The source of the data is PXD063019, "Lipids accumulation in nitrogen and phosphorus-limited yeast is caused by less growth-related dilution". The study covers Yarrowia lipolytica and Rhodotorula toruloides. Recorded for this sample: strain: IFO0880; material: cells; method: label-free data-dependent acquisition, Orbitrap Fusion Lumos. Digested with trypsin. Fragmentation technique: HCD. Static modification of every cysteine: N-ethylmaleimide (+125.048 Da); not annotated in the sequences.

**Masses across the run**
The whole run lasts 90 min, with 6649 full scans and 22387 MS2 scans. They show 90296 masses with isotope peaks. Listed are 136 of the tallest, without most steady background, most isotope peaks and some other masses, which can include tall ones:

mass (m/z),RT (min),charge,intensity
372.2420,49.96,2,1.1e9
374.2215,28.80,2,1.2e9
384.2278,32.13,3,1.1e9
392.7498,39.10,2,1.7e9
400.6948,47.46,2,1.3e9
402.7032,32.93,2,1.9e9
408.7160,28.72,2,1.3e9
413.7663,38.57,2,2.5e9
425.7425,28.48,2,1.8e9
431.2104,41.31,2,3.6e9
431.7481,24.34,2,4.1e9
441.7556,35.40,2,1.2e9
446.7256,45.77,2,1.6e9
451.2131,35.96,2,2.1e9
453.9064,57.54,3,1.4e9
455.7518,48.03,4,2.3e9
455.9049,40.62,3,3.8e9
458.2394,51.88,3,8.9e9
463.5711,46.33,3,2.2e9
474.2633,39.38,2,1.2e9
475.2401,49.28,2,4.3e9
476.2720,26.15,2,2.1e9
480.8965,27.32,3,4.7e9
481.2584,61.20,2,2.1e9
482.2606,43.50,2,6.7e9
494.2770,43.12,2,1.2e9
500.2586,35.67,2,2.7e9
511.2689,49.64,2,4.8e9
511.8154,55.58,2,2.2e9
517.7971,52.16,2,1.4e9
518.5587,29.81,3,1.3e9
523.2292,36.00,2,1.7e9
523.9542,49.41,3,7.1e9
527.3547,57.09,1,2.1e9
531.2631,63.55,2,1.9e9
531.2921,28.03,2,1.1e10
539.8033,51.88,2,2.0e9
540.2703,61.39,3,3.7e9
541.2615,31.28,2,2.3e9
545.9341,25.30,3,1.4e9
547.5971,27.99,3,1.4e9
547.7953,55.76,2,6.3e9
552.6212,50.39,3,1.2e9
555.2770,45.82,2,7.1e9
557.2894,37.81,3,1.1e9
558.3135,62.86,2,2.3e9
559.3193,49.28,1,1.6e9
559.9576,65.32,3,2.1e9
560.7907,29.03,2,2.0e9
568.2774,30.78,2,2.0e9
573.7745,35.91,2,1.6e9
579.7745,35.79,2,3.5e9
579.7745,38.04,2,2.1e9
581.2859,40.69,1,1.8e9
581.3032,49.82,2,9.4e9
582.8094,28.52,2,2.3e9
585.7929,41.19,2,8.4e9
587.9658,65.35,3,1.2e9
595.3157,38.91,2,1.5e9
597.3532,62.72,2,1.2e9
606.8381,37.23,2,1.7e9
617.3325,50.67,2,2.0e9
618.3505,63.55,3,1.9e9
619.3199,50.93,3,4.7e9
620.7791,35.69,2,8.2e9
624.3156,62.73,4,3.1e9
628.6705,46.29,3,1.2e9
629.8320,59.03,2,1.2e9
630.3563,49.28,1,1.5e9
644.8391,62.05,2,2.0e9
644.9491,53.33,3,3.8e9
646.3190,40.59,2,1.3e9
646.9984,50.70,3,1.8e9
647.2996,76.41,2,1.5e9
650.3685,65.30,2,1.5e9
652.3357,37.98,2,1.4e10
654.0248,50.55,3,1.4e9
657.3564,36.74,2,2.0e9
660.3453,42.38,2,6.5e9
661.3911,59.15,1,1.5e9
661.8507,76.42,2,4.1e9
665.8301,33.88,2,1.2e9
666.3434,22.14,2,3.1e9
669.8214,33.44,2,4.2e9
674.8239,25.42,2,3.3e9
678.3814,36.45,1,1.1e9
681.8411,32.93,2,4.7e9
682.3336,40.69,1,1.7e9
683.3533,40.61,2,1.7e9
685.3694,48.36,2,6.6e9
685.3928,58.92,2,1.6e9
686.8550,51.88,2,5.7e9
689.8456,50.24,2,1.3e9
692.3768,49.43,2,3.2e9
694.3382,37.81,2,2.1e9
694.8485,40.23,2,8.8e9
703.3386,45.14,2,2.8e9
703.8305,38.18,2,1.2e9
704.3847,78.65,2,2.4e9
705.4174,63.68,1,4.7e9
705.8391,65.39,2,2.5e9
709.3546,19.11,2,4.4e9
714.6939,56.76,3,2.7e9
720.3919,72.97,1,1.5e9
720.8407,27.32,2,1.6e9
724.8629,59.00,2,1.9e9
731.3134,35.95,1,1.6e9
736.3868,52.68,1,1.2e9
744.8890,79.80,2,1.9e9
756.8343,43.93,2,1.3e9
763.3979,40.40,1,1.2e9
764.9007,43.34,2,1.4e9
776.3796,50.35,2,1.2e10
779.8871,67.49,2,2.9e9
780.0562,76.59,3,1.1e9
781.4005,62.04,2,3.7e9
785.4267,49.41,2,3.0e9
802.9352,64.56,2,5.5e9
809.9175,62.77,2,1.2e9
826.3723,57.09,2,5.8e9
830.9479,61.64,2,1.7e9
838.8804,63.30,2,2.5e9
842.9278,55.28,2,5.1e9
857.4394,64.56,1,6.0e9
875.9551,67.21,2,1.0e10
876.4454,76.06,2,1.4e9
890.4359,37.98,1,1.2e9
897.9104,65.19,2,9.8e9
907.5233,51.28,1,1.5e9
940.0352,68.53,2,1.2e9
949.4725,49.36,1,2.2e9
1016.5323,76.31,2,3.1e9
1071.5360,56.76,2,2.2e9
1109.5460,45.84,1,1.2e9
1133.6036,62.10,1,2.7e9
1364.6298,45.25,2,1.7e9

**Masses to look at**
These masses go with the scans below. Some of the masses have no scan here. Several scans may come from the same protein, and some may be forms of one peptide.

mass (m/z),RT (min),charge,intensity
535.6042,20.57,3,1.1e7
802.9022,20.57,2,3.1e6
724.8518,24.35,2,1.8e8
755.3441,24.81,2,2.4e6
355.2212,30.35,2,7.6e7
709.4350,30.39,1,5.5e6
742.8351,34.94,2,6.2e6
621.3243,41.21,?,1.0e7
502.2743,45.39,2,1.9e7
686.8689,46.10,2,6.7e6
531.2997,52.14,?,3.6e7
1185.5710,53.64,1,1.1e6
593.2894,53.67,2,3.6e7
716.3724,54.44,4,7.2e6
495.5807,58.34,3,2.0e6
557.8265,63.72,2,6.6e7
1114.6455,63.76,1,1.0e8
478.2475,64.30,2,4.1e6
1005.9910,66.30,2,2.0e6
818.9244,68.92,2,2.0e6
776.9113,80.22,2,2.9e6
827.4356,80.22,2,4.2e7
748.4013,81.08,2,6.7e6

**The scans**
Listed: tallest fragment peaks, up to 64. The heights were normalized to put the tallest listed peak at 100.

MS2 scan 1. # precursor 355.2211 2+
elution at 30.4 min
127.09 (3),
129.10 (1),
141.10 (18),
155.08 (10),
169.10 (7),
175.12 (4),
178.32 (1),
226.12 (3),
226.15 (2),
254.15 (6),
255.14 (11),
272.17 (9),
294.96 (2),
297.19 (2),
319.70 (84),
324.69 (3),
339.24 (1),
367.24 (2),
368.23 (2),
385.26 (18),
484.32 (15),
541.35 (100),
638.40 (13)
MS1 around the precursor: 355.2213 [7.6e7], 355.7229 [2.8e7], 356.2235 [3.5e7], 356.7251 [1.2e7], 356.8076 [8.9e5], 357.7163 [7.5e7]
Fragment assignments: y_1 +R (175.12), y_2 +P (272.17), y_3 +L (385.26), y_4 +V (484.32), y_5 +G (541.35), y_6 +P (638.40), y_6++ (319.70), b_2 +AP (169.10), b_3 +G (226.12), y_2-NH3 (255.14), y_3-NH3 (368.23), a_2 (141.10), internal-PG-CO (127.09), internal-PG (155.08), internal-PGV (254.15), internal-PGVL (367.24)
Match: APGVLPR
Est. probability: 99%
Protein: ATP synthase subunit alpha (AAT19DRAFT_16359, A0A2T0A358)

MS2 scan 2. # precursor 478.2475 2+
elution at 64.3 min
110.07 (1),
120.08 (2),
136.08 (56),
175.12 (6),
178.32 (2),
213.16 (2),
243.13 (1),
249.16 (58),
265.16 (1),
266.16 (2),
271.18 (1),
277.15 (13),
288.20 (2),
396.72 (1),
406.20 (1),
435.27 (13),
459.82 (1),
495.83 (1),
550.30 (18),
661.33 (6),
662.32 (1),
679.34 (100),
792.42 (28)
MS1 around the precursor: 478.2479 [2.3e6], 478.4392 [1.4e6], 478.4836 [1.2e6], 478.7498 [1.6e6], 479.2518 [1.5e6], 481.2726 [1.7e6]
Fragment assignments: y_1 +R (175.12), y_2 +L (288.20), y_3 +F (435.27), y_4 +D (550.30), y_5 +E (679.34), y_6 +L (792.42), y_6++ (396.72), b_2 +YL (277.15), b_3 +E (406.20), y_2-NH3 (271.18), y_5-H2O (661.33), y_5-NH3 (662.32), a_2 (249.16), internal-LE (243.13), F immonium (120.08), Y immonium (136.08)
Match: YLEDFLR
Est. probability: 99%
Protein: chitin synthase (AAT19DRAFT_8908, A0A2T0AIQ8)

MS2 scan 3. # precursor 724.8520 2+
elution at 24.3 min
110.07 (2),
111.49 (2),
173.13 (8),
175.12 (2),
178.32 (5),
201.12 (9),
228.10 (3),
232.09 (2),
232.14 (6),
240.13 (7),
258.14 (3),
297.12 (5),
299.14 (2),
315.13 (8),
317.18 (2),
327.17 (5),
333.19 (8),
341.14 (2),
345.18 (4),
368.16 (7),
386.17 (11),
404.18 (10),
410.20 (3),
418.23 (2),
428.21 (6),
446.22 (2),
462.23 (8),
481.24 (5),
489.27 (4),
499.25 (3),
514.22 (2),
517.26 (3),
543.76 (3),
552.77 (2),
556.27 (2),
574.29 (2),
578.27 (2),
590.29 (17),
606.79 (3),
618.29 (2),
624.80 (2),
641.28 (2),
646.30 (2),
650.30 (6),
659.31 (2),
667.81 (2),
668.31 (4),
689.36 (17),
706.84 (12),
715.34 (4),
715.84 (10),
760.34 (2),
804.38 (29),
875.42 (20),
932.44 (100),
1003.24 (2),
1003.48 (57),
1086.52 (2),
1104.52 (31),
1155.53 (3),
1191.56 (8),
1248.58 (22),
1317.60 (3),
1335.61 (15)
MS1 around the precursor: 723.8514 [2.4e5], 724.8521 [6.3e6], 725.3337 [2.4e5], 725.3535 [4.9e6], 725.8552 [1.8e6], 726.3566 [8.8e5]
Fragment assignments: y_1 +R (175.12), y_2 +G (232.14), y_3 +T (333.19), y_4 +E (462.23), y_5 +Q (590.29), y_6 +V (689.36), y_7 +D (804.38), y_8 +A (875.42), y_9 +G (932.44), y_10 +A (1003.48), y_11 +T (1104.52), y_11++ (552.77), y_12 +S (1191.56), y_13 +G (1248.58), y_14 +S (1335.61), y_14++ (668.31), b_2 +IS (201.12), b_3 +G (258.14), b_4 +S (345.18), b_5 +T (446.22), b_6 +A (517.26), b_7 +G (574.29), b_9 +AD (760.34), y_11-H2O (1086.52), y_11-H2O++ (543.76), y_14-H2O (1317.60), y_14-H2O++ (659.31), b_3-H2O (240.13), b_4-H2O (327.17), b_5-H2O (428.21), b_6-H2O (499.25), b_7-H2O (556.27), a_2 (173.13), a_4 (317.18), a_5 (418.23), a_6 (489.27), precursor-H2O++ (715.84), internal-SGS (232.09), internal-AGAD (315.13)
Match: ISGSTAGADVQETGR
Est. probability: 99%
Protein: ATP synthase subunit alpha (AAT19DRAFT_16359, A0A2T0A358)

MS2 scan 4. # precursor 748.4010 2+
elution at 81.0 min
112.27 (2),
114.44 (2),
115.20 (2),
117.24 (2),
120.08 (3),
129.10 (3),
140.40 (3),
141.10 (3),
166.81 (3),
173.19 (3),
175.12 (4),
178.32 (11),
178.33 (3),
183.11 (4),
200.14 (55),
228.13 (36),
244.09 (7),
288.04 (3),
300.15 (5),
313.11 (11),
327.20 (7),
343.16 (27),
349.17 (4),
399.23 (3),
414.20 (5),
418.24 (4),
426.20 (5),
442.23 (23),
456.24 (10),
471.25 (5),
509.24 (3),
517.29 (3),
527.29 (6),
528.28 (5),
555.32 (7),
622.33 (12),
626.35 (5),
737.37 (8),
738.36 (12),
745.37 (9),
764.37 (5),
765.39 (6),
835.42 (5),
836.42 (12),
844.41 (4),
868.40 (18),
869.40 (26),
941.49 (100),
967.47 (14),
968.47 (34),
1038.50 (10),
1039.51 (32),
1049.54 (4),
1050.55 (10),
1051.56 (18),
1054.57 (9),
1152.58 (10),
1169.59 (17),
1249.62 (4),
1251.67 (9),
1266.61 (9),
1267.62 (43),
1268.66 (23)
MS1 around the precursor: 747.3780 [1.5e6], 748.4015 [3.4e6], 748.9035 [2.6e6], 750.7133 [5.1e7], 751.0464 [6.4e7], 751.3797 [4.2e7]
Fragment assignments: y_1 +R (175.12), y_7 (745.37), y_9 +PV (941.49), y_9++ (471.25), y_10 +I (1054.57), y_11 +D (1169.59), y_12 +V (1268.66), b_2 +NI (228.13), b_3 +V (327.20), b_4 +D (442.23), b_5 +I (555.32), a_2 (200.14)
Match: NIVDIPVGPDMLGR
Est. probability: 85%
Protein: ATP synthase subunit alpha (AAT19DRAFT_16359, A0A2T0A358)

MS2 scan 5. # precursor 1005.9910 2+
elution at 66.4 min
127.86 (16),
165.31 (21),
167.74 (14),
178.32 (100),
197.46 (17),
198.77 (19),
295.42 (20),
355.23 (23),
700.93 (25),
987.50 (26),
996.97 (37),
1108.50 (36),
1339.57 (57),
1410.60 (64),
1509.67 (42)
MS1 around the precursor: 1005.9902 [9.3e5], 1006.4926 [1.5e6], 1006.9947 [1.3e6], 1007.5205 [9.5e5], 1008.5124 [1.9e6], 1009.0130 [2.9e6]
Fragment assignments: y_15 (1339.57), y_16 +A (1410.60), y_17 +V (1509.67), b_3 +QLL (355.23), precursor-H2O++ (996.97)
Match: QLLFVASSGSGGPGGGFESEK
Est. probability: 90%
Protein: COP9 signalosome complex subunit 6 (AAT19DRAFT_8538, A0A2T0AHL8)

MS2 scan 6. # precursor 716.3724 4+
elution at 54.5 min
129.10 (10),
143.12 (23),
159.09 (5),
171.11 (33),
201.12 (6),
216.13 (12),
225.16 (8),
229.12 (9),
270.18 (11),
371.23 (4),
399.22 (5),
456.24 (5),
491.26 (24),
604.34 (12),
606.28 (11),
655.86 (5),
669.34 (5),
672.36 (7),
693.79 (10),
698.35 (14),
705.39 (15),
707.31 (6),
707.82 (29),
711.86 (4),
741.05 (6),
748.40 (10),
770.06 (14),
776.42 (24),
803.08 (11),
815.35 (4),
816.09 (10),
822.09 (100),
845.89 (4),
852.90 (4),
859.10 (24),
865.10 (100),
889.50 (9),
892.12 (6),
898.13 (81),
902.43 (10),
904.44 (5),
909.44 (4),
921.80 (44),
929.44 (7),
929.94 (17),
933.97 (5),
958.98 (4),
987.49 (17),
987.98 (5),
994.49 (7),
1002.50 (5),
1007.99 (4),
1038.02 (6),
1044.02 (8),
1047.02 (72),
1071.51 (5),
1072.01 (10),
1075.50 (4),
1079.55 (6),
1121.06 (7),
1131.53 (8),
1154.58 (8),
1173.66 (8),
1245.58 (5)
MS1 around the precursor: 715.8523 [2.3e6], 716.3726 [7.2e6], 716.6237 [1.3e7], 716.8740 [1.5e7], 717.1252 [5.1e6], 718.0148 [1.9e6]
Fragment assignments: y_4 (491.26), y_5 +L (604.34), y_6 +T (705.39), y_7 +A (776.42), y_8 +L (889.50), y_11 +GNL (1173.66), y_12++ +H (655.86), y_15++ +GGA (748.40), y_19++ (933.97), y_21++ +PE (1047.02), y_21+++ (698.35), y_22+++ +K (741.05), y_23++ +S (1154.58), y_23+++ (770.06), y_24+++ +V (803.08), y_25+++ +G (822.09), y_26+++ +E (865.10), y_27+++ +V (898.13), y_28+++ +A (921.80), b_2 +VA (171.11), b_3 +V (270.18), b_4 +E (399.22), b_5 +G (456.24), b_21++ (987.49), b_22++ +L (1044.02), b_23++ +A (1079.55), y_21-H2O++ (1038.02), b_24-H2O++ (1121.06), a_2 (143.12), a_4 (371.23), internal-LS (201.12), internal-SK (216.13), internal-VE (229.12)
Match: VAVEGVSKPEAGNEGGAHGNLLATLSTQR
Est. probability: 99%
Protein: COP9 signalosome complex subunit 6 (AAT19DRAFT_8538, A0A2T0AHL8)

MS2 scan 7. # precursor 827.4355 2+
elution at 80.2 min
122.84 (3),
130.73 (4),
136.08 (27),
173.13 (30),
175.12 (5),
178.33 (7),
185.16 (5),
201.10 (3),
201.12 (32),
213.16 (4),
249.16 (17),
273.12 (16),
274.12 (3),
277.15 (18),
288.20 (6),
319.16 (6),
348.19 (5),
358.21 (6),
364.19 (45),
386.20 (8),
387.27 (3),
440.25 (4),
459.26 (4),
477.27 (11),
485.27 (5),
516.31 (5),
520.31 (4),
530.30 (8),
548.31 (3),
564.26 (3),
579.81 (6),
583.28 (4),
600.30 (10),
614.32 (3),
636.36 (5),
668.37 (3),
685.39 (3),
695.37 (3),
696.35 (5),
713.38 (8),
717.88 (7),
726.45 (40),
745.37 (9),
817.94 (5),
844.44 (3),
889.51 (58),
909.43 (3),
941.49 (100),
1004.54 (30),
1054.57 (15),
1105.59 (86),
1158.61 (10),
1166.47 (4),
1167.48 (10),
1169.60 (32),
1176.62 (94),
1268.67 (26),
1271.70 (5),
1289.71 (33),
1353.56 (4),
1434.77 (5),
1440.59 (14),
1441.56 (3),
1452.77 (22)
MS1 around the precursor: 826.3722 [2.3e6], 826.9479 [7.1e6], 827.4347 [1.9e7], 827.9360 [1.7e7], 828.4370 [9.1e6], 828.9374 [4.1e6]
Relative to scan 4, the neutral mass is about 158.07 Da heavier. Shared peaks include scan 4's y_1, y_7, y_9, y_10, y_11 and y_12. Moved by the same mass: scan 4's b_2 to 386.20 (b_4 here), b_3 to 485.27 (b_5 here), b_4 to 600.30 (b_6 here), b_5 to 713.38 (b_7 here).
Fragment assignments: y_1 +R (175.12), y_7 (745.37), y_8 +V (844.44), y_9 +P (941.49), y_10 +I (1054.57), y_11 +D (1169.60), y_12 +V (1268.67), b_3 +TGN (273.12), b_4 +I (386.20), b_5 +V (485.27), b_6 +D (600.30), b_7 +I (713.38), b_6-NH3 (583.28), b_7-H2O (695.37), b_7-NH3 (696.35), a_4 (358.21), a_7 (685.39)
Match: TGNIVDIPVGPDMLGR
Est. probability: 99%
Protein: ATP synthase subunit alpha (AAT19DRAFT_16359, A0A2T0A358)
Probable second peptide in the scan: TVYLATDYPLEVLR (2+), giving b_2 (201.12), y_2 (288.20), b_3 (364.19), y_3 (387.27), b_4 (477.27), y_4 (516.31), b_5 (548.31), y_6 (726.45), y_7 (889.51), y_8 (1004.54), y_9 (1105.59), y_10 (1176.62), y_11 (1289.71), y_12 (1452.77)

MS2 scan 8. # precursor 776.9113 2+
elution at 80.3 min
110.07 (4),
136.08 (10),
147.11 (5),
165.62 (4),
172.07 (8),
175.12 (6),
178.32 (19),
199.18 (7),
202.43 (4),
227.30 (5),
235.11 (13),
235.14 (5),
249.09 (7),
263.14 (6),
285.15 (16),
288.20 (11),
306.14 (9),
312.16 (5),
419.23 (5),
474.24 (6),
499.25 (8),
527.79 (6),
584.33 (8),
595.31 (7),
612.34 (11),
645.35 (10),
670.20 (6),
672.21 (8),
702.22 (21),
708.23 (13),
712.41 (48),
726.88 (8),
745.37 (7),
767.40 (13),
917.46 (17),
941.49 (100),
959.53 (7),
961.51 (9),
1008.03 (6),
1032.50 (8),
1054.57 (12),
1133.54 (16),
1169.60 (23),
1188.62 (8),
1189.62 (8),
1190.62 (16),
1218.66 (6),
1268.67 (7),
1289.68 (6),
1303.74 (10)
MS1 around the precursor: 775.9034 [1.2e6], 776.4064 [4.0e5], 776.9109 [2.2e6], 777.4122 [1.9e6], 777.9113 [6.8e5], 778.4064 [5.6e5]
Against scan 4, this peptide measures about 57.02 Da heavier. The peaks in common include that scan's y_1, y_7, y_9, y_10, y_11 and y_12. Shifted by that mass: scan 4's b_2 to 285.15 (b_3 here), b_4 to 499.25 (b_5 here), b_5 to 612.34 (b_6 here).
Fragment assignments: y_1 +R (175.12), y_7 (745.37), y_9 +PV (941.49), y_10 +I (1054.57), y_10++ (527.79), y_11 +D (1169.60), y_12 +V (1268.67), b_2 +GN (172.07), b_3 +I (285.15), b_5 +VD (499.25), b_6 +I (612.34), b_6-NH3 (595.31)
Match: GNIVDIPVGPDMLGR
Est. probability: 99%
Protein: ATP synthase subunit alpha (AAT19DRAFT_16359, A0A2T0A358)

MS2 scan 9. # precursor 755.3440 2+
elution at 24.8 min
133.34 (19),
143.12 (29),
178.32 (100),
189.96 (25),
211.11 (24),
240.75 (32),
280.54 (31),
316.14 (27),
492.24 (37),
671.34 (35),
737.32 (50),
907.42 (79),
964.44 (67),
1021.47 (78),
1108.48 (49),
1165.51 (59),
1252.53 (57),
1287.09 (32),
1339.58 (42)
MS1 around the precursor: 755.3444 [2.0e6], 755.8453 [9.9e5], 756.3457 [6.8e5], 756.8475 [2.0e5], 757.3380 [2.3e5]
Fragment assignments: y_4 (492.24), y_9 (907.42), y_10 +G (964.44), y_11 +G (1021.47), y_12 +S (1108.48), y_13 +G (1165.51), y_14 +S (1252.53), y_15 +S (1339.58), a_2 (143.12)
Match: VASSGSGGPGGGFESEK
Est. probability: 99%
Protein: COP9 signalosome complex subunit 6 (AAT19DRAFT_8538, A0A2T0AHL8)

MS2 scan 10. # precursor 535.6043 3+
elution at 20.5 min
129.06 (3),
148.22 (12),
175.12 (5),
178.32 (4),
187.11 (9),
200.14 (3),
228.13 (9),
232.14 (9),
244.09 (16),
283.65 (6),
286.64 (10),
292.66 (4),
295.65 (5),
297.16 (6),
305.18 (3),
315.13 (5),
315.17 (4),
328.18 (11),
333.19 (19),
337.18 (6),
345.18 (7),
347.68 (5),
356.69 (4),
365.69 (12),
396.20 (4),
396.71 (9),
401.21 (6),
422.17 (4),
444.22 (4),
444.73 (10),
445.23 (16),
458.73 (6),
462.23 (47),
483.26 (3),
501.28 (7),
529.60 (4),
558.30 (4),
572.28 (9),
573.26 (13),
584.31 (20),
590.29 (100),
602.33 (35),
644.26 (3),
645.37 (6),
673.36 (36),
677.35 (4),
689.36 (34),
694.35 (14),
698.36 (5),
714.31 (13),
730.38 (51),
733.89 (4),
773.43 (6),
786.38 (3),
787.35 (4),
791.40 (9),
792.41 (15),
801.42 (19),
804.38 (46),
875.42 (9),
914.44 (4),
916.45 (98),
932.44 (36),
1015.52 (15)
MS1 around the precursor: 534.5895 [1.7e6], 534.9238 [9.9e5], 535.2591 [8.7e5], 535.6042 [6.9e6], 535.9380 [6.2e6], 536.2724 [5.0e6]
Relative to scan 3, the neutral mass is about 156.10 Da heavier. The peaks in common include that scan's y_2, y_3, y_4, y_5, y_6, y_7, y_8 and y_9. Shifted by that mass: scan 3's b_4 to 501.28 (b_5 here), b_5 to 602.33 (b_6 here), b_6 to 673.36 (b_7 here), b_7 to 730.38 (b_8 here), b_9 to 916.45 (b_10 here).
Fragment assignments: y_1 +R (175.12), y_2 +G (232.14), y_3 +T (333.19), y_4 +E (462.23), y_5 +Q (590.29), y_5++ (295.65), y_6 +V (689.36), y_6++ (345.18), y_7 +D (804.38), y_8 +A (875.42), y_9 +G (932.44), b_5 (501.28), b_6 +T (602.33), b_7 +A (673.36), b_7++ (337.18), b_8 +G (730.38), b_8++ (365.69), b_9 +A (801.42), b_9++ (401.21), b_10 +D (916.45), b_10++ (458.73), b_11 +V (1015.52), y_4-H2O (444.22), y_5-H2O (572.28), y_5-NH3 (573.26), y_5-H2O++ (286.64), y_7-H2O (786.38), y_7-NH3 (787.35), y_9-H2O (914.44), b_5-H2O (483.26), b_6-H2O (584.31), b_6-H2O++ (292.66), b_7-H2O++ (328.18), b_8-H2O++ (356.69), a_7 (645.37), a_9 (773.43), precursor-H2O+++ (529.60), internal-AG (129.06), internal-VQ-CO (200.14), internal-VQ (228.13), internal-GAD (244.09), internal-AGAD (315.13)
Match: RISGSTAGADVQETGR
Est. probability: 99%
Protein: ATP synthase subunit alpha (AAT19DRAFT_16359, A0A2T0A358)

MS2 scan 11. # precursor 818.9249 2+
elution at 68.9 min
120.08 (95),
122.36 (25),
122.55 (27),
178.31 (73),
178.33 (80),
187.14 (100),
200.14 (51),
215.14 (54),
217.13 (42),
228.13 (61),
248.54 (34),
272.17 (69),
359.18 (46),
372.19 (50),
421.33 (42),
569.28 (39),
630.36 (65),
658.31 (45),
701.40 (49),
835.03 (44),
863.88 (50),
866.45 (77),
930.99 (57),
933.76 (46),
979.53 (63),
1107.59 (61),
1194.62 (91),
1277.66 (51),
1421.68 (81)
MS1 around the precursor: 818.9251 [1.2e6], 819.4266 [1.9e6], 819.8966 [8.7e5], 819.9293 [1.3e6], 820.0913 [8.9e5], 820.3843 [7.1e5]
Fragment assignments: y_2 +PR (272.17), y_7 (866.45), y_8 +L (979.53), y_10 +GA (1107.59), y_11 +S (1194.62), b_3 +[-17.0265]-QLF (372.19), b_7 (658.31), F immonium (120.08)
Match: [-17.0265]-QLFASGALQTEVHPR
Est. probability: 90%
Protein: chitin synthase (AAT19DRAFT_8908, A0A2T0AIQ8)

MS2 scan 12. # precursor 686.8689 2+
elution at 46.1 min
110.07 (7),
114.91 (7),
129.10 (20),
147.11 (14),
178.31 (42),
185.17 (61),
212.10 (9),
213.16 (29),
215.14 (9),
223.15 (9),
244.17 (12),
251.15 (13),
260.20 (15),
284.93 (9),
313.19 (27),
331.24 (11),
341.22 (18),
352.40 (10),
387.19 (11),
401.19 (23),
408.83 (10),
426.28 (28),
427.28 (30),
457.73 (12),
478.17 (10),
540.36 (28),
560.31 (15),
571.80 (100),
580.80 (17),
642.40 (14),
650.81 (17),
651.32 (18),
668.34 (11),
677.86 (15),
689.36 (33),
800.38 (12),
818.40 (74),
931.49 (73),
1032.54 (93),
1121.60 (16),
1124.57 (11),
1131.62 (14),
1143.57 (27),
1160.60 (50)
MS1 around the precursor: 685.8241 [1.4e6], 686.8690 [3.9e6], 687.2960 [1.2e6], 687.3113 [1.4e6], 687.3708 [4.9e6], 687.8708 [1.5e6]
Fragment assignments: y_1 +K (147.11), y_2 +L (260.20), y_3 +A (331.24), y_5 +ND (560.31), y_6 +E (689.36), y_7 +E (818.40), y_8 +L (931.49), y_9 +T (1032.54), y_10 +Q (1160.60), y_10++ (580.80), b_2 +LV (213.16), b_3 +Q (341.22), y_1-H2O (129.10), y_7-H2O (800.38), y_7-NH3++ (401.19), y_8-NH3++ (457.73), y_10-NH3 (1143.57), y_10-H2O++ (571.80), a_2 (185.17), precursor-H2O++ (677.86), internal-TL (215.14)
Match: LVQTLEENDALK
Est. probability: 99%
Protein: ATP synthase subunit alpha (AAT19DRAFT_16359, A0A2T0A358)

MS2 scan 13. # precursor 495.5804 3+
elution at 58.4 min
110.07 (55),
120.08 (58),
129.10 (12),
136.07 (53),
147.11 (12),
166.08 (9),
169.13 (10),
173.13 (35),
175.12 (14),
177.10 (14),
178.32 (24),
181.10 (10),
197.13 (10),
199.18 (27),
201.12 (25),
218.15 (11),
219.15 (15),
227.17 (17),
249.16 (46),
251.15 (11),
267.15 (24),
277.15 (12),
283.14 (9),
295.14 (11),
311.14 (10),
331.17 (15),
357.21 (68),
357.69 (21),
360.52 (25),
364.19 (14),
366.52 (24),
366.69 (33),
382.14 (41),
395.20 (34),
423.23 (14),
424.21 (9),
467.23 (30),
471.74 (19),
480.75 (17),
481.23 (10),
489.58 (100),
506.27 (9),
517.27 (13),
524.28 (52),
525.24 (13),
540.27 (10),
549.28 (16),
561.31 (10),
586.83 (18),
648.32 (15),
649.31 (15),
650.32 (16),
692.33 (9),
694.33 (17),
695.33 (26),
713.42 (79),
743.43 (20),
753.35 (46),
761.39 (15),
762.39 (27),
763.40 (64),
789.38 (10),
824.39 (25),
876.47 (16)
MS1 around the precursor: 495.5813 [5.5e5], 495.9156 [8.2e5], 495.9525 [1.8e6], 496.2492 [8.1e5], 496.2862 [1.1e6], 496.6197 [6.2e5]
Fragment assignments: y_1 +R (175.12), y_3 +TF (423.23), y_4 +T (524.28), y_5++ +H (331.17), y_6++ +A (366.69), y_8++ +LD (480.75), y_9++ +H (549.28), y_9+++ (366.52), b_4 (525.24), b_6 +LD (753.35), b_7 +A (824.39), b_8++ +H (481.23), y_4-H2O (506.27), y_6-H2O++ (357.69), y_8-H2O++ (471.74), y_9-H2O++ (540.27), precursor-H2O+++ (489.58), H immonium (110.07), F immonium (120.08), Y immonium (136.07)
Match: [-17.0265]-QYLHLDAHTTFR
Est. probability: 99%
Protein: chitin synthase (AAT19DRAFT_8908, A0A2T0AIQ8)

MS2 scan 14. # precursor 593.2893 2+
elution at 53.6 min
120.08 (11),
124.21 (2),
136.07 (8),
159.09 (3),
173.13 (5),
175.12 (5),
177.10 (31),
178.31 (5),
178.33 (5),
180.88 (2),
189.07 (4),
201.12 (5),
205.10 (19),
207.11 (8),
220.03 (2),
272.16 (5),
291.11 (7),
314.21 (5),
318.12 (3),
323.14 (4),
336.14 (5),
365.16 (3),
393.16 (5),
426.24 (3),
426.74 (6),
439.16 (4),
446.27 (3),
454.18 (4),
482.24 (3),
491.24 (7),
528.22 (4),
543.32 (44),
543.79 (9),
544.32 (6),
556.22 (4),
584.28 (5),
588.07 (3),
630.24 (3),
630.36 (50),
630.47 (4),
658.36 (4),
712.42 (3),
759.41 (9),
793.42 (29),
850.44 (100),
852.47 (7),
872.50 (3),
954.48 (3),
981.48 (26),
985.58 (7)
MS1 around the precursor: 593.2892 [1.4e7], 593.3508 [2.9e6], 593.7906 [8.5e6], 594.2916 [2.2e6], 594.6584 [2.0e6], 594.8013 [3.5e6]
Fragment assignments: y_1 +R (175.12), y_4 +GTI (446.27), y_5 +P (543.32), y_5++ (272.16), y_6 +S (630.36), y_7 +Y (793.42), y_8 +G (850.44), y_9 +M (981.48), y_9++ (491.24), b_2 +GF (205.10), b_3 +M (336.14), b_4 +G (393.16), b_5 +Y (556.22), y_9-H2O++ (482.24), b_3-H2O (318.12), a_2 (177.10), a_4 (365.16), a_5 (528.22), precursor-H2O++ (584.28), internal-MG (189.07), internal-MGYS (439.16), F immonium (120.08), Y immonium (136.07)
Match: GFMGYSPGTIR
Est. probability: 99%
Protein: chitin synthase (AAT19DRAFT_8908, A0A2T0AIQ8)

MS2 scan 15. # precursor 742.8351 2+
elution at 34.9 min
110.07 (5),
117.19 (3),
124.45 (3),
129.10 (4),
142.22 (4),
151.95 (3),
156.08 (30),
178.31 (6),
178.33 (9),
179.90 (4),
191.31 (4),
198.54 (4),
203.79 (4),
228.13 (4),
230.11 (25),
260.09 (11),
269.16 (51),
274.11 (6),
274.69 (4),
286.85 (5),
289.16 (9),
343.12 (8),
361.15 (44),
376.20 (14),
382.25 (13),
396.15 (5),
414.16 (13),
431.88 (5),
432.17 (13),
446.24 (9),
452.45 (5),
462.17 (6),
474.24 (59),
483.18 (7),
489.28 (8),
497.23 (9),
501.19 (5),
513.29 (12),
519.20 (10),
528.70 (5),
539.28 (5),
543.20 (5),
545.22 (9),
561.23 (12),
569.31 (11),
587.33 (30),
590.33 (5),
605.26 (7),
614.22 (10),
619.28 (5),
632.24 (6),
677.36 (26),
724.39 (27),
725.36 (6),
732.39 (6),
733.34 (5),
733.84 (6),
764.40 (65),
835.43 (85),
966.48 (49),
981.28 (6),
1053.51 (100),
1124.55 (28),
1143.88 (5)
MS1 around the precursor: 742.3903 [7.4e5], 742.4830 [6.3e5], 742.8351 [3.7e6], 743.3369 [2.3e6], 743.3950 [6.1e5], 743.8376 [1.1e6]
Fragment assignments: y_3 +GGR (289.16), y_4 +S (376.20), y_5 +L (489.28), y_6 +T (590.33), y_7 +S (677.36), y_8 +S (764.40), y_9 +A (835.43), y_10 +M (966.48), y_11 +S (1053.51), y_12 +A (1124.55), b_3 +SGD (260.09), b_5 +TA (432.17), b_6 +S (519.20), b_4-H2O (343.12), b_5-H2O (414.16), b_6-H2O (501.19), b_7-H2O (632.24), precursor-H2O++ (733.84), internal-GDT (274.11)
Match: SGDTASMASSTLSGGR
Est. probability: 99%
Protein: Vacuolar protein 14 C-terminal Fig4p binding-domain containing protein (AAT19DRAFT_13903, A0A2T0AA41)

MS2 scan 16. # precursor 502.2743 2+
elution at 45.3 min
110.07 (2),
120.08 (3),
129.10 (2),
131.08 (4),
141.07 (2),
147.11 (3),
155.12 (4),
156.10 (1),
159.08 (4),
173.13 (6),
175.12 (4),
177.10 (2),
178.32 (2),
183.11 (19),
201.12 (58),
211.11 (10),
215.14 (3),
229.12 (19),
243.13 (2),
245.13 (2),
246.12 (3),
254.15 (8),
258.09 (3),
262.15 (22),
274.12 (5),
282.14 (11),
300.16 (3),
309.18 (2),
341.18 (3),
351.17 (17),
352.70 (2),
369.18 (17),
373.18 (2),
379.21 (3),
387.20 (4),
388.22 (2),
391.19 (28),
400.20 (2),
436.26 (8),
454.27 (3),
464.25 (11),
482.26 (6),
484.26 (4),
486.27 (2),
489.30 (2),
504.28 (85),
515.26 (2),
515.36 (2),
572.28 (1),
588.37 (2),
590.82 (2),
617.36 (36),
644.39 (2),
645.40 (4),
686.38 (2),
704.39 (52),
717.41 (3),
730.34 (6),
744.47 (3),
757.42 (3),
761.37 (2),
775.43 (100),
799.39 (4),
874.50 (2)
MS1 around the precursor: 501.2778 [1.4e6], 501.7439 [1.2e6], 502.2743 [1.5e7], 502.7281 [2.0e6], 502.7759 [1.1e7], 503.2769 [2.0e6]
Fragment assignments: y_1 +R (175.12), y_2 +S (262.15), y_3 +E (391.19), y_4 +L (504.28), y_5 +I (617.36), y_5++ (309.18), y_6 +S (704.39), y_6++ (352.70), y_7 +A (775.43), y_7++ (388.22), y_8 +V (874.50), b_2 +EV (229.12), b_3 +A (300.16), y_2-NH3 (245.13), y_3-H2O (373.18), y_4-H2O (486.27), y_6-H2O (686.38), y_7-H2O (757.42), y_7-H2O++ (379.21), b_2-H2O (211.11), b_3-H2O (282.14), b_4-H2O (369.18), b_5-H2O (482.26), a_2 (201.12), internal-AS-CO (131.08), internal-AS-H2O (141.07), internal-AS (159.08), internal-LE-CO (215.14), internal-LE (243.13)
Match: EVASILESR
Est. probability: 99%
Protein: ATP synthase subunit alpha (AAT19DRAFT_16359, A0A2T0A358)

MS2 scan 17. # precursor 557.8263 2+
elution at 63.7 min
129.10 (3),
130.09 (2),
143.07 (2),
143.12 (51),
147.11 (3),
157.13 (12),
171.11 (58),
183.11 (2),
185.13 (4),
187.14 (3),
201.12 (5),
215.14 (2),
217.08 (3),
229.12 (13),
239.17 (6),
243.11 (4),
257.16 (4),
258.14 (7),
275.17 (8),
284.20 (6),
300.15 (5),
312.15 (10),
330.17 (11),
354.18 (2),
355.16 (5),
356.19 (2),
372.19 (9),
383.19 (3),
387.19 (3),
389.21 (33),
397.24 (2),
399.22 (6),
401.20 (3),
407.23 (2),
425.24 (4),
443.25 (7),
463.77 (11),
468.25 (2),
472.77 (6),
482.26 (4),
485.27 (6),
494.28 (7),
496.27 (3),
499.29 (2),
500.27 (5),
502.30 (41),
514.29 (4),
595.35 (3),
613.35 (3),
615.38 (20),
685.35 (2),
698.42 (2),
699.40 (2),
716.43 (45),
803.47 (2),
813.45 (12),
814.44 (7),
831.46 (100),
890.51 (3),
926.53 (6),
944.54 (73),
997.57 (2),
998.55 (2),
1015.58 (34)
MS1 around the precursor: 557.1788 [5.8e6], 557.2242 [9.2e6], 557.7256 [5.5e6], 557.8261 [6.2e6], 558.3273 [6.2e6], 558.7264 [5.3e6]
Fragment assignments: y_1 +K (147.11), y_2 +Q (275.17), y_3 +N (389.21), y_4 +L (502.30), y_5 +I (615.38), y_6 +T (716.43), y_7 +D (831.46), y_8 +I (944.54), y_8++ (472.77), y_9 +A (1015.58), b_2 +VA (171.11), b_3 +I (284.20), b_4 +D (399.22), b_5 +T (500.27), b_6 +I (613.35), y_1-H2O (129.10), y_1-NH3 (130.09), y_2-H2O (257.16), y_2-NH3 (258.14), y_3-NH3 (372.19), y_4-NH3 (485.27), y_6-H2O (698.42), y_6-NH3 (699.40), y_7-H2O (813.45), y_7-NH3 (814.44), y_7-H2O++ (407.23), y_8-H2O (926.53), y_8-H2O++ (463.77), y_9-H2O (997.57), y_9-NH3 (998.55), y_9-H2O++ (499.29), b_5-H2O (482.26), b_6-H2O (595.35), a_2 (143.12), internal-AI-CO (157.13), internal-AI (185.13), internal-TI-CO (187.14), internal-ID-CO (201.12), internal-TI (215.14), internal-DT (217.08), internal-ID (229.12), internal-NQ (243.11), internal-AID (300.15), internal-IDT-H2O (312.15), internal-IDT (330.17), internal-LNQ (356.19), internal-AIDT (401.20), internal-IDTI (443.25)
Match: VAIDTILNQK
Est. probability: 99%
Protein: ATP synthase subunit alpha (AAT19DRAFT_16359, A0A2T0A358)

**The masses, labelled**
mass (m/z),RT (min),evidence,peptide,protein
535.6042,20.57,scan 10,RISGSTAGADVQETGR,ATP synthase subunit alpha (A0A2T0A358)
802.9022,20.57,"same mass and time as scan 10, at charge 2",RISGSTAGADVQETGR,ATP synthase subunit alpha (A0A2T0A358)
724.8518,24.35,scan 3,ISGSTAGADVQETGR,ATP synthase subunit alpha (A0A2T0A358)
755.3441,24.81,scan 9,VASSGSGGPGGGFESEK,COP9 signalosome complex subunit 6 (A0A2T0AHL8)
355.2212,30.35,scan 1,APGVLPR,ATP synthase subunit alpha (A0A2T0A358)
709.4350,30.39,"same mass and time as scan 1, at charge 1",APGVLPR,ATP synthase subunit alpha (A0A2T0A358)
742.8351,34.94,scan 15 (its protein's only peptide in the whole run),SGDTASMASSTLSGGR,Vacuolar protein 14 C-terminal Fig4p binding-domain containing protein (A0A2T0AA41) (rests on one peptide)
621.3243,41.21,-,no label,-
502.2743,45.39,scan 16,EVASILESR,ATP synthase subunit alpha (A0A2T0A358)
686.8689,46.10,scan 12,LVQTLEENDALK,ATP synthase subunit alpha (A0A2T0A358)
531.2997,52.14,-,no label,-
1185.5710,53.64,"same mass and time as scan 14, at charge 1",GFMGYSPGTIR,chitin synthase (A0A2T0AIQ8)
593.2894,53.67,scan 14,GFMGYSPGTIR,chitin synthase (A0A2T0AIQ8)
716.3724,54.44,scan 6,VAVEGVSKPEAGNEGGAHGNLLATLSTQR,COP9 signalosome complex subunit 6 (A0A2T0AHL8)
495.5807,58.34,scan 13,[-17.0265]-QYLHLDAHTTFR,chitin synthase (A0A2T0AIQ8)
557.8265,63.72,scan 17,VAIDTILNQK,ATP synthase subunit alpha (A0A2T0A358)
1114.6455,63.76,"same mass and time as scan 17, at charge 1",VAIDTILNQK,ATP synthase subunit alpha (A0A2T0A358)
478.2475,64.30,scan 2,YLEDFLR,chitin synthase (A0A2T0AIQ8)
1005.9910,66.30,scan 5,QLLFVASSGSGGPGGGFESEK,COP9 signalosome complex subunit 6 (A0A2T0AHL8)
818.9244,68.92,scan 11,[-17.0265]-QLFASGALQTEVHPR,chitin synthase (A0A2T0AIQ8)
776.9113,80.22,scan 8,GNIVDIPVGPDMLGR,ATP synthase subunit alpha (A0A2T0A358)
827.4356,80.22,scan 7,TGNIVDIPVGPDMLGR,ATP synthase subunit alpha (A0A2T0A358)
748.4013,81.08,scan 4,NIVDIPVGPDMLGR,ATP synthase subunit alpha (A0A2T0A358)

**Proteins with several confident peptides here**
- Scans 1, 3, 4, 7, 8, 10, 12, 16 and 17: 9 peptides of ATP synthase subunit alpha (AAT19DRAFT_16359, A0A2T0A358). These scans cover residues 33-56, 117-132, 159-165, 204-213 and 242-253 of its 535 residues.
- Scans 2, 11, 13 and 14: 4 peptides of chitin synthase (AAT19DRAFT_8908, A0A2T0AIQ8). These scans cover residues 241-252, 592-606, 788-794 and 1129-1139 of its 1976 residues.
- Scans 5, 6 and 9: 3 peptides of COP9 signalosome complex subunit 6 (AAT19DRAFT_8538, A0A2T0AHL8). These scans cover residues 177-205 and 299-319 of its 337 residues.